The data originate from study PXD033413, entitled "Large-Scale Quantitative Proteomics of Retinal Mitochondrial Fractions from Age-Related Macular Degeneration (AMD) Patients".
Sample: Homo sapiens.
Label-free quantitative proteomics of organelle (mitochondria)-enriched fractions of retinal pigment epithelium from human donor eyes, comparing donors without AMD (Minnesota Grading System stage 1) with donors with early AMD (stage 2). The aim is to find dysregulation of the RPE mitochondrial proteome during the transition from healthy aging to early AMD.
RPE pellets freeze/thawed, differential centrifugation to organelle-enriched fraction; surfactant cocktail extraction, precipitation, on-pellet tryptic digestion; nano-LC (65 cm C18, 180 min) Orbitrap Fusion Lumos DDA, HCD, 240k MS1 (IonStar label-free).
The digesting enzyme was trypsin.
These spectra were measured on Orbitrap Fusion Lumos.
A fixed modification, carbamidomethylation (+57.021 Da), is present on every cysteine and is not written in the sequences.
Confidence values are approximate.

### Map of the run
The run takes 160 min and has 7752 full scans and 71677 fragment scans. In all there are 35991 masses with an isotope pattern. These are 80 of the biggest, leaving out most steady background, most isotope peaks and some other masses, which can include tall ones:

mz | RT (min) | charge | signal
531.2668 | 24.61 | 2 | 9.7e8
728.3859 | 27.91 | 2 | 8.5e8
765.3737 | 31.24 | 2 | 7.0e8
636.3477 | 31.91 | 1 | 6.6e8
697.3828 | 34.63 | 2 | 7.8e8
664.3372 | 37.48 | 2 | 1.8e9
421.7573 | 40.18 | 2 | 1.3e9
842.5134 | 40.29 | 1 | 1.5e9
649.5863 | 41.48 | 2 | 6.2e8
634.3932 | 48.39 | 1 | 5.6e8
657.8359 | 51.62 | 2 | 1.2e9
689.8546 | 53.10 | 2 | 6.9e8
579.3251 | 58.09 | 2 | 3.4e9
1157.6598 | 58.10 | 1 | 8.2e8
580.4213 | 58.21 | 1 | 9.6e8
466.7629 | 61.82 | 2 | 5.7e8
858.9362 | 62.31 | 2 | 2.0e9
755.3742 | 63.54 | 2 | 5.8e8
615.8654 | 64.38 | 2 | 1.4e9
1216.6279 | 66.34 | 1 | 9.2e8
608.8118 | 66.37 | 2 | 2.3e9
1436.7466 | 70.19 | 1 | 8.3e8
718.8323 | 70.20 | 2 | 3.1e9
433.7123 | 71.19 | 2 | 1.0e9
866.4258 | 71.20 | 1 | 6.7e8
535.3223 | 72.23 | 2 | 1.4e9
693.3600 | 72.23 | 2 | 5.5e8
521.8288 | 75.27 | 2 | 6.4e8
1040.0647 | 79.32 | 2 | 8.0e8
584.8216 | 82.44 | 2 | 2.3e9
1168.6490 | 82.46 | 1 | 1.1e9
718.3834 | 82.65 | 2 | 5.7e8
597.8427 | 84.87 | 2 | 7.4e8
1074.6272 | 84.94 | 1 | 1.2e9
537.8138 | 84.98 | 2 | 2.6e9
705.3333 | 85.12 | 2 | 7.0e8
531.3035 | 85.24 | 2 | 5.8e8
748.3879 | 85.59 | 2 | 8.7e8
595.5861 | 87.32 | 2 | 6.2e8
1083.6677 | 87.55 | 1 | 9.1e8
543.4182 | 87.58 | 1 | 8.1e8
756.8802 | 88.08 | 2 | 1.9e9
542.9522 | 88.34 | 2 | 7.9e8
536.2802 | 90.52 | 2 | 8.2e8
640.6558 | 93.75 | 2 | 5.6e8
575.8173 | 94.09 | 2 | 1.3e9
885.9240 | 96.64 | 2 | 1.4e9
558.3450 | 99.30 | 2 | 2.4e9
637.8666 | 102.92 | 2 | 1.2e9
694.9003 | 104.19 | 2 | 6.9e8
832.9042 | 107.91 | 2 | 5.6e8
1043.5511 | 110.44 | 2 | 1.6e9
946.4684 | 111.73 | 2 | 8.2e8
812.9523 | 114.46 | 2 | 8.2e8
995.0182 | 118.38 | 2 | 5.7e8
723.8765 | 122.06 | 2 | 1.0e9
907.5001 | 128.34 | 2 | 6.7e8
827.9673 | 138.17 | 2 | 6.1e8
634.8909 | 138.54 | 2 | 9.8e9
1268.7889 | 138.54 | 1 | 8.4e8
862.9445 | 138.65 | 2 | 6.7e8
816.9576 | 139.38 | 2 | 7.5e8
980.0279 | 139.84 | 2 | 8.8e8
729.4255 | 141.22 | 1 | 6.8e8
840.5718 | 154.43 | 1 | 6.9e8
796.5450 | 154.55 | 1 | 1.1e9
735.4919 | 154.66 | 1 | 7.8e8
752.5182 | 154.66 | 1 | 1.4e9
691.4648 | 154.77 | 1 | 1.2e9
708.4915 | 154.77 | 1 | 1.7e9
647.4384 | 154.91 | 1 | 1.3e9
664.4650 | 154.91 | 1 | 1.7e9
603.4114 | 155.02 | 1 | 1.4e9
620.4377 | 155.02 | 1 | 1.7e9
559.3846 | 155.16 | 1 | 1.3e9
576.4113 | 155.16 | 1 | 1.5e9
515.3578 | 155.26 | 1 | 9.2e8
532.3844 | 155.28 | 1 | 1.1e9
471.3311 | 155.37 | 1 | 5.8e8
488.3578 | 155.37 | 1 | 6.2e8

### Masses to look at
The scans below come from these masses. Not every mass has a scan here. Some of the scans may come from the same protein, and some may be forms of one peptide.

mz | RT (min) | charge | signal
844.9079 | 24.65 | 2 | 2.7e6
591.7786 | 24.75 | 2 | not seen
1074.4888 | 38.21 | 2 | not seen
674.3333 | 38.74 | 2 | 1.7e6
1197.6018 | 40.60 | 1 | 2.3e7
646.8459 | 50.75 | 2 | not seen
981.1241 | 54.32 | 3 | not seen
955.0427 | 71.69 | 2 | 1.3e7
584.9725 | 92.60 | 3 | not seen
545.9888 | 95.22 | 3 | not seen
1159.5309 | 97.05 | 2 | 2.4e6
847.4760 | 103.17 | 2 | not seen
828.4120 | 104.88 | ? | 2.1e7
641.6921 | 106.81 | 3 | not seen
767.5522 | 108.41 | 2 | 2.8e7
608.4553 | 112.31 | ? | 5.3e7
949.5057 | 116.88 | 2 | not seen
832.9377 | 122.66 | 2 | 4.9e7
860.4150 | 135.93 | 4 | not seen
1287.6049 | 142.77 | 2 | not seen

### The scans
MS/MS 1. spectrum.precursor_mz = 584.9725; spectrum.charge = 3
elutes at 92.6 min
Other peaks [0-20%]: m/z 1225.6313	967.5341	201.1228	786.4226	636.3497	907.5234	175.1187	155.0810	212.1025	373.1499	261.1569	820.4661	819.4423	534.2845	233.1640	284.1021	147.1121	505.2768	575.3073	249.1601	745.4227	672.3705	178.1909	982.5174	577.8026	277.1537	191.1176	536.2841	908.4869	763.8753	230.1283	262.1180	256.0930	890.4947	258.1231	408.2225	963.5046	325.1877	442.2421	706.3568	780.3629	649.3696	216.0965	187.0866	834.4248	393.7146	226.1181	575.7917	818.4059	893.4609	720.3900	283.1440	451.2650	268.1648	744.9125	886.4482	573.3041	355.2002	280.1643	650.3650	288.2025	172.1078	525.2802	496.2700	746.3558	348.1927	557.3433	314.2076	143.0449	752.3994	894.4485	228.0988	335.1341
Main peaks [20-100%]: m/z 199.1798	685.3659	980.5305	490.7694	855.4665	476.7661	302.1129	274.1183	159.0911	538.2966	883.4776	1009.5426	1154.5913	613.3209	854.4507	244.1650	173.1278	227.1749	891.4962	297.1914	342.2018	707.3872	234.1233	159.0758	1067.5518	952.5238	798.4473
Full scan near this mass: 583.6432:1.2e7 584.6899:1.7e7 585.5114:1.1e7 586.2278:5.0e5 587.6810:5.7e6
Peaks accounted for: 147.1121 -> y1 | 261.1569 -> y2 | 408.2225 -> y3 | 536.2841 -> y4 | 649.3696 -> y5 | 325.1877 -> y5²⁺ | 786.4226 -> y6 | 393.7146 -> y6²⁺ | 883.4776 -> y7 | 442.2421 -> y7²⁺ | 980.5305 -> y8 | 490.7694 -> y8²⁺ | 1067.5518 -> y9 | 534.2845 -> y9²⁺ | 1154.5913 -> y10 | 577.8026 -> y10²⁺ | 1225.6313 -> y11 | 613.3209 -> y11²⁺ | 706.3568 -> y12²⁺ | 763.8753 -> y13²⁺ | 227.1749 -> b2 | 342.2018 -> b3 | 963.5046 -> y8-NH3 | 525.2802 -> y9-H2O²⁺ | 199.1798 -> a2 | 314.2076 -> a3 | 373.1499 -> int DWA | 159.0911 -> imm W
Best hit: LLDWASSPPHLQFNK (99%)

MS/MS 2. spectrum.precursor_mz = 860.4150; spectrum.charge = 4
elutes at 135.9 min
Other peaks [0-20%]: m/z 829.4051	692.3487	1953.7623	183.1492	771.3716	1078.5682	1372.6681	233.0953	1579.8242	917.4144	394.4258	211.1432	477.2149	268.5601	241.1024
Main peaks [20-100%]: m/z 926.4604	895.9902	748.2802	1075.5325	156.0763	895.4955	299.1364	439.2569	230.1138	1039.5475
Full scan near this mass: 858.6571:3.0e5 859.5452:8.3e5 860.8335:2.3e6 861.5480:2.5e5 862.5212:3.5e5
Peaks accounted for: 156.0763 -> y1 | 692.3487 -> y6 | 829.4051 -> y7 | 926.4604 -> y8 | 1039.5475 -> y9 | 1579.8242 -> y14 | 895.4955 -> y16²⁺ | 748.2802 -> b7 | 233.0953 -> a2 | 183.1492 -> int PL-CO | 211.1432 -> int PL | 230.1138 -> int TQ | 439.2569 -> int DPLL | 895.9902 -> y16²⁺ isotope
Best hit: MEDGSLDITQSIEDDPLLDAQLLPHHSLQAH (90%)

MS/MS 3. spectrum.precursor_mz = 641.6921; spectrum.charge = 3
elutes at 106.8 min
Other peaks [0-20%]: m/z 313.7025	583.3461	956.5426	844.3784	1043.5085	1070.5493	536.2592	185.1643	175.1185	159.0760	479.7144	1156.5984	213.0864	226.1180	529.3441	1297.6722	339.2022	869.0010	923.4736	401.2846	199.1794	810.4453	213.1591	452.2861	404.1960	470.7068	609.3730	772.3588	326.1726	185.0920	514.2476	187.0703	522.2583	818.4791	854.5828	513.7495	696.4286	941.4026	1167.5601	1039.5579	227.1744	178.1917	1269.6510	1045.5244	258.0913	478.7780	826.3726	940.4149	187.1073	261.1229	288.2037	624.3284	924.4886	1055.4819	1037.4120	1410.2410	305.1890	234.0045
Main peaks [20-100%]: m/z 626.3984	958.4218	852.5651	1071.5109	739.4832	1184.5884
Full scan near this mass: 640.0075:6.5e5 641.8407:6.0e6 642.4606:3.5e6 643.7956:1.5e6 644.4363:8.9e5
Peaks accounted for: 175.1185 -> y1 | 288.2037 -> y2 | 401.2846 -> y3 | 529.3441 -> y4 | 626.3984 -> y5 | 313.7025 -> y5²⁺ | 739.4832 -> y6 | 852.5651 -> y7 | 818.4791 -> y14²⁺ | 869.0010 -> y15²⁺ | 187.0703 -> b2 | 844.3784 -> b8 | 958.4218 -> b9 | 479.7144 -> b9²⁺ | 1071.5109 -> b10 | 536.2592 -> b10²⁺ | 1184.5884 -> b11 | 1297.6722 -> b12 | 609.3730 -> y5-NH3 | 305.1890 -> y5-NH3²⁺ | 826.3726 -> b8-H2O | 940.4149 -> b9-H2O | 941.4026 -> b9-NH3 | 470.7068 -> b9-H2O²⁺ | 1167.5601 -> b11-NH3 | 159.0760 -> a2 | 1043.5085 -> a10 | 1156.5984 -> a11 | 199.1794 -> int IL-CO | 226.1180 -> int PQ | 227.1744 -> int IL | 339.2022 -> int IPQ | 452.2861 -> int LIPQ
Best hit: DATSRPTDNILIPQLIR (99%)

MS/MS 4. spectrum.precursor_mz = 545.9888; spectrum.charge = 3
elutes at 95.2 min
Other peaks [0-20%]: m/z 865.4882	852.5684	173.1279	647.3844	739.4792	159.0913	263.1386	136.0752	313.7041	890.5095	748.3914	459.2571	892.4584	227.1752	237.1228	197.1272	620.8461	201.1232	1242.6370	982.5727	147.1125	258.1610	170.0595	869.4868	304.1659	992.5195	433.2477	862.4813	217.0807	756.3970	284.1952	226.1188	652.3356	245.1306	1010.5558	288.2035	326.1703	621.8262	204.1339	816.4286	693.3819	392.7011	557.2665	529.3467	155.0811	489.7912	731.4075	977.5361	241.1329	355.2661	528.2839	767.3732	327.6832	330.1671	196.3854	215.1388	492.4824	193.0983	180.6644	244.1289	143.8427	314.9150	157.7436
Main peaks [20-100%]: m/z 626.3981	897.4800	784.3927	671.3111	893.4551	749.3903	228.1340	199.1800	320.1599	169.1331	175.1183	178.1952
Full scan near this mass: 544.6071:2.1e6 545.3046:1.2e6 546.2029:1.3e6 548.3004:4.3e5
Compared with scan 3, the neutral mass is about 287.11 Da lighter. The peaks in common include that scan's y1, y2, y4, y5, y5²⁺, y6 and y7. Shifted by that mass, divided by the ion's charge: that scan's b8 to 557.2665 (b5 here), b9 to 671.3111 (b6 here), b10 to 784.3927 (b7 here), b10²⁺ to 392.7011 (b7²⁺ here), b11 to 897.4800 (b8 here).
Peaks accounted for: 175.1183 -> y1 | 288.2035 -> y2 | 529.3467 -> y4 | 626.3981 -> y5 | 313.7041 -> y5²⁺ | 739.4792 -> y6 | 852.5684 -> y7 | 557.2665 -> b5 | 671.3111 -> b6 | 784.3927 -> b7 | 392.7011 -> b7²⁺ | 897.4800 -> b8 | 1010.5558 -> b9 | 767.3732 -> b7-NH3 | 756.3970 -> a7 | 869.4868 -> a8 | 982.5727 -> a9
Best hit: SRPTDNILIPQLIR (99%)

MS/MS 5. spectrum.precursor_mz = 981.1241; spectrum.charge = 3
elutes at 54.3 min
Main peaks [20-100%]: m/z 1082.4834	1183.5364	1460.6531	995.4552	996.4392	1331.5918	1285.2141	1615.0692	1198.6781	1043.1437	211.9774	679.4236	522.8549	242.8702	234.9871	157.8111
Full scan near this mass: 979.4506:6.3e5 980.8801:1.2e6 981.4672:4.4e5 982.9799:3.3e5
Peaks accounted for: -
Best hit: unknown

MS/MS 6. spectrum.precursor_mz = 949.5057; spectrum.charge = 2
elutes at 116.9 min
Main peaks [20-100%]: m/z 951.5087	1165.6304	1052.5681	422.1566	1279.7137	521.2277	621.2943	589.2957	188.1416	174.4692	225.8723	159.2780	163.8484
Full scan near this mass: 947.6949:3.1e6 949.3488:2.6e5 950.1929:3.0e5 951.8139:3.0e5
Peaks accounted for: 951.5087 -> y8 | 1052.5681 -> y9 | 1165.6304 -> y10 | 422.1566 -> b3 | 521.2277 -> b4
Best hit: EYEVVILTPLLCSHPK (90%)

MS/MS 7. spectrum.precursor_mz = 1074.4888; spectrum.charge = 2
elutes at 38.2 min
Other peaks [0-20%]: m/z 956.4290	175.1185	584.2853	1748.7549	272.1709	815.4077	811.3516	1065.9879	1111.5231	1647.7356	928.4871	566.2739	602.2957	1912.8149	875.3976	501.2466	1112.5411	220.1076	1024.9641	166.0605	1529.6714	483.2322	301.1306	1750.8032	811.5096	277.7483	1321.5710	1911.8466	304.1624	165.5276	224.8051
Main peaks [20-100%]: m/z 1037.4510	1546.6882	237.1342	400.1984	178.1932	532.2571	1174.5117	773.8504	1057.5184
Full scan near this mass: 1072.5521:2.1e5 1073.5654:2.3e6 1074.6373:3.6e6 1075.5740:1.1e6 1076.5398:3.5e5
Peaks accounted for: 175.1185 -> y1 | 811.3516 -> y8 | 1037.4510 -> y10 | 1174.5117 -> y11 | 1321.5710 -> y12 | 1546.6882 -> y14 | 773.8504 -> y14²⁺ | 1647.7356 -> y15 | 1748.7549 -> y16 | 1911.8466 -> y17 | 956.4290 -> y17²⁺ | 1024.9641 -> y18²⁺ | 237.1342 -> b2 | 400.1984 -> b3 | 501.2466 -> b4 | 602.2957 -> b5 | 1111.5231 -> b9 | 1529.6714 -> y14-NH3 | 483.2322 -> b4-H2O | 584.2853 -> b5-H2O | 1065.9879 -> precursor-NH3²⁺ | 301.1306 -> int HY
Best hit: VHYTTPQFHPEGAGACYGR (99%)

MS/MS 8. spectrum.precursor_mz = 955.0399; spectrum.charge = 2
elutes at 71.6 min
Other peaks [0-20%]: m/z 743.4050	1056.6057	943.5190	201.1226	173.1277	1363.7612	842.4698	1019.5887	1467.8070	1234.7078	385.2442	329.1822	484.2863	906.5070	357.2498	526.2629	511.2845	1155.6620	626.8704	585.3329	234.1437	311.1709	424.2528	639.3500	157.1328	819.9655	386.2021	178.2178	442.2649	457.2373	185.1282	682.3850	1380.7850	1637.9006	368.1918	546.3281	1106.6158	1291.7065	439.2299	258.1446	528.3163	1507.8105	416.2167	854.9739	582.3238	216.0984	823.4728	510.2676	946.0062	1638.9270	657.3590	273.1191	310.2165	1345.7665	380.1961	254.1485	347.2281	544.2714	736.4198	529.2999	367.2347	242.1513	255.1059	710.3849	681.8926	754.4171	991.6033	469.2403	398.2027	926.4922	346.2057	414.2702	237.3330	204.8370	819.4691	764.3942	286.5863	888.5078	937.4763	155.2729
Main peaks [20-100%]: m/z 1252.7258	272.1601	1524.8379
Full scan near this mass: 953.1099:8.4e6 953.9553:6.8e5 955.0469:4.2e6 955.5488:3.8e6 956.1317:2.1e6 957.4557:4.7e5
Peaks accounted for: 234.1437 -> y2 | 347.2281 -> y3 | 484.2863 -> y4 | 585.3329 -> y5 | 743.4050 -> y7 | 842.4698 -> y8 | 943.5190 -> y9 | 1056.6057 -> y10 | 1155.6620 -> y11 | 1252.7258 -> y12 | 626.8704 -> y12²⁺ | 1380.7850 -> y13 | 1467.8070 -> y14 | 1524.8379 -> y15 | 1637.9006 -> y16 | 819.4691 -> y16²⁺ | 854.9739 -> y17²⁺ | 201.1226 -> b2 | 272.1601 -> b3 | 385.2442 -> b4 | 442.2649 -> b5 | 529.2999 -> b6 | 657.3590 -> b7 | 754.4171 -> b8 | 926.4922 -> y9-NH3 | 1234.7078 -> y12-H2O | 1363.7612 -> y13-NH3 | 681.8926 -> y13-H2O²⁺ | 682.3850 -> y13-NH3²⁺ | 1507.8105 -> y15-NH3 | 254.1485 -> b3-H2O | 367.2347 -> b4-H2O | 424.2528 -> b5-H2O | 511.2845 -> b6-H2O | 639.3500 -> b7-H2O | 173.1277 -> a2 | 357.2498 -> a4 | 414.2702 -> a5 | 157.1328 -> int IA-CO | 185.1282 -> int IA | 216.0984 -> int SQ | 242.1513 -> int AIG | 255.1059 -> int GSQ-H2O | 258.1446 -> int IGS | 273.1191 -> int GSQ | 329.1822 -> int AIGS | 386.2021 -> int IGSQ | 439.2299 -> int THIS
Best hit: SIAIGSQPVLTVGTTHISK (99%)

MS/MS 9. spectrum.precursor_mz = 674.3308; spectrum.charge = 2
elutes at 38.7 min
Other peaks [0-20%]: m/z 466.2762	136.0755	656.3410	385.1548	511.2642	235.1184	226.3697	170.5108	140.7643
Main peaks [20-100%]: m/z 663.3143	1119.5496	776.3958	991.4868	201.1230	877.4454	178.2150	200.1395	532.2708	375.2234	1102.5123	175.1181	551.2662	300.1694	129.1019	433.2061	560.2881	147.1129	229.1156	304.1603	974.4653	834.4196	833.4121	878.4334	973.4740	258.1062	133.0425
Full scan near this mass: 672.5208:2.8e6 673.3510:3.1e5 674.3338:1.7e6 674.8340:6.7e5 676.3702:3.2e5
Peaks accounted for: 175.1181 -> y1 | 304.1603 -> y2 | 433.2061 -> y3 | 532.2708 -> y4 | 663.3143 -> y5 | 776.3958 -> y6 | 877.4454 -> y7 | 991.4868 -> y8 | 1119.5496 -> y9 | 229.1156 -> b2 | 973.4740 -> y8-H2O | 974.4653 -> y8-NH3 | 1102.5123 -> y9-NH3 | 551.2662 -> y9-H2O²⁺ | 201.1230 -> a2 | 258.1062 -> int EQ
Best hit: VEQNTLMVEER (99%)

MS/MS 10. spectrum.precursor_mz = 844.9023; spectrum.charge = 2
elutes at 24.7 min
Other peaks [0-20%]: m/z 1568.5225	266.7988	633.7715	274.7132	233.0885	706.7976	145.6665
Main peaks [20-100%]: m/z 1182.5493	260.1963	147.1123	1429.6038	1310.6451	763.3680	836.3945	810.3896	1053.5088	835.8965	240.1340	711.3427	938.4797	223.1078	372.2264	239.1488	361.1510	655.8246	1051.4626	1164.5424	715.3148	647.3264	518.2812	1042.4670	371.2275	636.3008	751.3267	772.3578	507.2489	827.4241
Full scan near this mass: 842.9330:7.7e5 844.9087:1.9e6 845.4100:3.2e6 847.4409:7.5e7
Peaks accounted for: 147.1123 -> y1 | 260.1963 -> y2 | 518.2812 -> y4 | 647.3264 -> y5 | 810.3896 -> y6 | 938.4797 -> y7 | 1053.5088 -> y8 | 1182.5493 -> y9 | 1310.6451 -> y10 | 655.8246 -> y10²⁺ | 763.3680 -> y12²⁺ | 507.2489 -> b4 | 636.3008 -> b5 | 751.3267 -> b6 | 1042.4670 -> b8 | 1429.6038 -> b11 | 715.3148 -> b11²⁺ | 371.2275 -> y3-H2O | 1164.5424 -> y9-H2O | 711.3427 -> y11-NH3²⁺ | 233.0885 -> b2-H2O | 361.1510 -> b3-H2O | 706.7976 -> b11-NH3²⁺ | 223.1078 -> a2 | 835.8965 -> precursor-H2O²⁺ | 836.3945 -> precursor-NH3²⁺
Best hit: YSQKEDKYEEEIK (99%)

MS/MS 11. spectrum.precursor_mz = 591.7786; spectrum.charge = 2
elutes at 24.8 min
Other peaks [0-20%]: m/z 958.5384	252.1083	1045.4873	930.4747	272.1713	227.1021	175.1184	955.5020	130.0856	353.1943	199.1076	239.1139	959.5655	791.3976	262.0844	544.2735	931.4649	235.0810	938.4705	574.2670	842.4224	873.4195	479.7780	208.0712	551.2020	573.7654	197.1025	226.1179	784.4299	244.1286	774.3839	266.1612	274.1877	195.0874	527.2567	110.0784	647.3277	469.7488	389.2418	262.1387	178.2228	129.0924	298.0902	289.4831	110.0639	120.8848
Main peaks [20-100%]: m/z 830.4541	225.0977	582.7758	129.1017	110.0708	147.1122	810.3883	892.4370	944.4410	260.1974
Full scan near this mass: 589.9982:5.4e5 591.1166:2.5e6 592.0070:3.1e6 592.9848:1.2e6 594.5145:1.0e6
Relative to scan 10, this peptide measures about 506.25 Da lighter. Recurring here: that scan's y1, y2, y5, y6 and y7.
Peaks accounted for: 147.1122 -> y1 | 260.1974 -> y2 | 389.2418 -> y3 | 647.3277 -> y5 | 810.3883 -> y6 | 938.4705 -> y7 | 469.7488 -> y7²⁺ | 527.2567 -> y8²⁺ | 129.1017 -> y1-H2O | 130.0856 -> y1-NH3 | 582.7758 -> precursor-H2O²⁺ | 551.2020 -> int YEEE
Best hit: EDKYEEEIK (99%)

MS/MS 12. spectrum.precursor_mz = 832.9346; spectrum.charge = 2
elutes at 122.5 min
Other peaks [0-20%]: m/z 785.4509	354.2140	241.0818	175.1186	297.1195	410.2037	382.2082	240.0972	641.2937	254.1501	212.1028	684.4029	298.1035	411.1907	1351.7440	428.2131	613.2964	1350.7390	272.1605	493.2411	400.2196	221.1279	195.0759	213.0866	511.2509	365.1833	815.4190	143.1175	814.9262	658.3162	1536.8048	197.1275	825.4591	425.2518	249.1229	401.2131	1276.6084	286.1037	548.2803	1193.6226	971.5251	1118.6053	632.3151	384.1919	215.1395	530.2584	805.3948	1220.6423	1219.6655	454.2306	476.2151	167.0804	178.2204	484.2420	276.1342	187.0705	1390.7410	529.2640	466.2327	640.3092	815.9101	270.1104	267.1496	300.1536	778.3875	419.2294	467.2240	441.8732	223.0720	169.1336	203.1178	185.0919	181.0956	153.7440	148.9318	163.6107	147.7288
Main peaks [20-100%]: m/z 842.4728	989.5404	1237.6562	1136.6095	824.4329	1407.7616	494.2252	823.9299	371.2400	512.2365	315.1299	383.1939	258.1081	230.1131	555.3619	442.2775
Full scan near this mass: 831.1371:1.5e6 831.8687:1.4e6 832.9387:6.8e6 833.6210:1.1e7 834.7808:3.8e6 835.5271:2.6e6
Peaks accounted for: 175.1186 -> y1 | 371.2400 -> y3 | 442.2775 -> y4 | 555.3619 -> y5 | 684.4029 -> y6 | 785.4509 -> y7 | 842.4728 -> y8 | 989.5404 -> y9 | 1136.6095 -> y10 | 1237.6562 -> y11 | 1350.7390 -> y12 | 1407.7616 -> y13 | 1536.8048 -> y14 | 258.1081 -> b2 | 315.1299 -> b3 | 428.2131 -> b4 | 529.2640 -> b5 | 354.2140 -> y3-NH3 | 425.2518 -> y4-NH3 | 971.5251 -> y9-H2O | 1118.6053 -> y10-H2O | 1390.7410 -> y13-NH3 | 240.0972 -> b2-H2O | 241.0818 -> b2-NH3 | 297.1195 -> b3-H2O | 298.1035 -> b3-NH3 | 410.2037 -> b4-H2O | 411.1907 -> b4-NH3 | 511.2509 -> b5-H2O | 512.2365 -> b5-NH3 | 658.3162 -> b6-H2O | 805.3948 -> b7-H2O | 1276.6084 -> b12-H2O | 230.1131 -> a2 | 400.2196 -> a4 | 823.9299 -> precursor-H2O²⁺ | 169.1336 -> int PV-CO | 187.0705 -> int EG | 197.1275 -> int PV | 215.1395 -> int LT | 221.1279 -> int TF-CO | 249.1229 -> int TF | 254.1501 -> int GLT-H2O | 272.1605 -> int GLT | 300.1536 -> int EGL | 419.2294 -> int GLTF | 824.4329 -> precursor-H2O²⁺ isotope | 1351.7440 -> y12 isotope
Best hit: QEGLTFFGTELAPVR (99%)

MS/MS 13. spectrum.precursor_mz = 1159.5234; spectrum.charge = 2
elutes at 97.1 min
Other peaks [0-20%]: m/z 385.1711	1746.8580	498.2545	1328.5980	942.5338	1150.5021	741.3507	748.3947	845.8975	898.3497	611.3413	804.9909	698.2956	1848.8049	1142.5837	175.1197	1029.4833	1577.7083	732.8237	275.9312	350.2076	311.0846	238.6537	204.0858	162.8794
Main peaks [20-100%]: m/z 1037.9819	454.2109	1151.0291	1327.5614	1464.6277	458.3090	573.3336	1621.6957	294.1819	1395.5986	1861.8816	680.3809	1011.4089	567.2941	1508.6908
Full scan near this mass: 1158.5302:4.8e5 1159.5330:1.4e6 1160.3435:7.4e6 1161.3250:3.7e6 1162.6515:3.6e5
Peaks accounted for: 294.1819 -> y2 | 454.2109 -> y3 | 567.2941 -> y4 | 680.3809 -> y5 | 1327.5614 -> y10 | 1464.6277 -> y11 | 732.8237 -> y11²⁺ | 1577.7083 -> y12 | 845.8975 -> y13²⁺ | 1037.9819 -> y17²⁺ | 741.3507 -> b7 | 1029.4833 -> y17-NH3²⁺ | 1150.5021 -> precursor-H2O²⁺ | 1151.0291 -> precursor-NH3²⁺ | 385.1711 -> int PGTE | 498.2545 -> int PGTEL | 611.3413 -> int PGTELL
Best hit: QDPGTELLHCENEDLICFK (99%)

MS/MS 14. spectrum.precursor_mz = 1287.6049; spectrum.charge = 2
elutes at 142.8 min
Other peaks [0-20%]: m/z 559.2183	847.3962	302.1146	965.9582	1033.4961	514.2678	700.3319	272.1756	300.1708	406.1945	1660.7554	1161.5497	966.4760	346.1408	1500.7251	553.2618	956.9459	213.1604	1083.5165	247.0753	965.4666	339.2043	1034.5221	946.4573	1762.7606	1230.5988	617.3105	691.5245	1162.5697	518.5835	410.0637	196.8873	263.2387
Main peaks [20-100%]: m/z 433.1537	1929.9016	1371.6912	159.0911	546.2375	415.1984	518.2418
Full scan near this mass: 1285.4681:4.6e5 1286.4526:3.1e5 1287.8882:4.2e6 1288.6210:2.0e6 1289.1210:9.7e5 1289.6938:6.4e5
Peaks accounted for: 406.1945 -> y4 | 553.2618 -> y5 | 700.3319 -> y6 | 847.3962 -> y7 | 946.4573 -> y8 | 1033.4961 -> y9 | 1161.5497 -> y10 | 1371.6912 -> y12 | 1500.7251 -> y13 | 1660.7554 -> y14 | 1929.9016 -> y17 | 965.4666 -> y17²⁺ | 247.0753 -> b2 | 433.1537 -> b3 | 546.2375 -> b4 | 956.9459 -> y17-NH3²⁺ | 518.2418 -> a4 | 213.1604 -> int LV | 272.1756 -> int WL-CO | 300.1708 -> int WL | 302.1146 -> int DW | 339.2043 -> int PIQ | 415.1984 -> int DWL | 514.2678 -> int DWLV | 559.2183 -> int PATCE | 159.0911 -> imm W
Best hit: MDWLVPATCEPIQSVFFFSGDK (99%)

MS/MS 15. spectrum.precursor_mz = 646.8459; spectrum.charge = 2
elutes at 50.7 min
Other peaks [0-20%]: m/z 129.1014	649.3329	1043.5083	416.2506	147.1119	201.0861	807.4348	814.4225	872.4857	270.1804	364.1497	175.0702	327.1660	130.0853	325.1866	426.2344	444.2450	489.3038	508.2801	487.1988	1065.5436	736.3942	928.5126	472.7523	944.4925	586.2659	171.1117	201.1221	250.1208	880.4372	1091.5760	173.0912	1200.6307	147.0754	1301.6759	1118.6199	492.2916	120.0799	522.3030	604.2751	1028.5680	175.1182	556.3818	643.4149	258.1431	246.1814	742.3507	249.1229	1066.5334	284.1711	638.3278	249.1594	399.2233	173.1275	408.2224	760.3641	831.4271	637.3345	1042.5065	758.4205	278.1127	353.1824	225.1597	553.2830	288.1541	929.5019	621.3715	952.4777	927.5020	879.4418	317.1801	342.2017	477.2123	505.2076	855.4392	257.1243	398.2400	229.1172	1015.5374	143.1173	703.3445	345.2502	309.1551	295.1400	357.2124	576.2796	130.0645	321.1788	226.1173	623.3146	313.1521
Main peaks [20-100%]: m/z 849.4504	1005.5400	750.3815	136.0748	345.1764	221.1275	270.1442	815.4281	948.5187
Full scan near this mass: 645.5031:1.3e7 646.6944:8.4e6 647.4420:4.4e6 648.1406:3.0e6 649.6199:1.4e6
Peaks accounted for: 147.1119 -> y1 | 246.1814 -> y2 | 345.2502 -> y3 | 489.3038 -> y5 | 649.3329 -> y6 | 750.3815 -> y7 | 849.4504 -> y8 | 948.5187 -> y9 | 1005.5400 -> y10 | 1118.6199 -> y11 | 175.0702 -> b2 | 288.1541 -> b3 | 345.1764 -> b4 | 444.2450 -> b5 | 129.1014 -> y1-H2O | 130.0853 -> y1-NH3 | 270.1442 -> b3-H2O | 327.1660 -> b4-H2O | 426.2344 -> b5-H2O | 147.0754 -> a2 | 317.1801 -> a4 | 416.2506 -> a5 | 638.3278 -> precursor-NH3²⁺ | 143.1173 -> int LG-CO | 171.1117 -> int LG | 173.1275 -> int SL-CO | 201.1221 -> int SL | 258.1431 -> int SLG | 270.1804 -> int LGV | 357.2124 -> int SLGV
Best hit: SSLGVVTCGSVVK (99%)

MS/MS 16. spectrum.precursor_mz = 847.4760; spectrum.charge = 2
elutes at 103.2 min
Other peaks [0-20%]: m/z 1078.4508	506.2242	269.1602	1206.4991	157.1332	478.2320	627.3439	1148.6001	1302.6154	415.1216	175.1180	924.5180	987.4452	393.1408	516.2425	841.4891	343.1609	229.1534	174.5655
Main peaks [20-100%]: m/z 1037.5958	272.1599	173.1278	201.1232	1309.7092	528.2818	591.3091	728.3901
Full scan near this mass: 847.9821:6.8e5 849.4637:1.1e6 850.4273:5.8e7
Compared with scan 8, the neutral mass is about 215.13 Da lighter. Recurring here: scan 8's b2 and b3. Moved by the same mass: that scan's y4 to 269.1602 (y2 here), y7 to 528.2818 (y5 here), y8 to 627.3439 (y6 here), y9 to 728.3901 (y7 here), y12 to 1037.5958 (y10 here).
Peaks accounted for: 269.1602 -> y2 | 528.2818 -> y5 | 627.3439 -> y6 | 728.3901 -> y7 | 1037.5958 -> y10 | 1309.7092 -> y13 | 201.1232 -> b2 | 272.1599 -> b3 | 173.1278 -> a2
Best hit: SIAIGSQPVLTVGTTHI (99%)

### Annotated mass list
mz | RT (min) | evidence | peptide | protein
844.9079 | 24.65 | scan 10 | YSQKEDKYEEEIK | TPM3 (or a close relative)
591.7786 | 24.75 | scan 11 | EDKYEEEIK | TPM3 (or a close relative)
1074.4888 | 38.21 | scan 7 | VHYTTPQFHPEGAGACYGR | ARSD
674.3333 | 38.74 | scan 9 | VEQNTLMVEER | STX16
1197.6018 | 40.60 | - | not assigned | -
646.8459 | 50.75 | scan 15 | SSLGVVTCGSVVK | SDF2
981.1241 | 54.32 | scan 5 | not assigned | -
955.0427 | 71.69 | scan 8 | SIAIGSQPVLTVGTTHISK | ERLEC1
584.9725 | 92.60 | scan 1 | LLDWASSPPHLQFNK | PAQR4
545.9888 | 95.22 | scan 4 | SRPTDNILIPQLIR | SEC63
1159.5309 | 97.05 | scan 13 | QDPGTELLHCENEDLICFK | HINT3
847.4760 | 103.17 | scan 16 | SIAIGSQPVLTVGTTHI | ERLEC1
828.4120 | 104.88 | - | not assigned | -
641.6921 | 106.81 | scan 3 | DATSRPTDNILIPQLIR | SEC63
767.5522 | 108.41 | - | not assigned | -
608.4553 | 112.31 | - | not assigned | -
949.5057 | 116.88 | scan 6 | EYEVVILTPLLCSHPK | ERLEC1
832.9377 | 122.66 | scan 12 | QEGLTFFGTELAPVR | PBXIP1
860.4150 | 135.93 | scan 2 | MEDGSLDITQSIEDDPLLDAQLLPHHSLQAH | TMEM192
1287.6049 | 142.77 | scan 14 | MDWLVPATCEPIQSVFFFSGDK | VTN

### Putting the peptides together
- Scans 3 and 4: 2 peptides of Translocation protein SEC63 homolog (SEC63, Q9UGP8). These scans cover residues 263-279 of its 760 residues.
- Scans 6, 8 and 16: 3 peptides of Endoplasmic reticulum lectin 1 (ERLEC1, Q96DZ1). These scans cover residues 233-248 and 310-328 of its 483 residues.
- Scans 10 and 11: 2 peptides of Isoform 2 of Tropomyosin alpha-3 chain (TPM3, P06753-2). These scans cover residues 178-190 of its 248 residues. Each could also come from a close relative.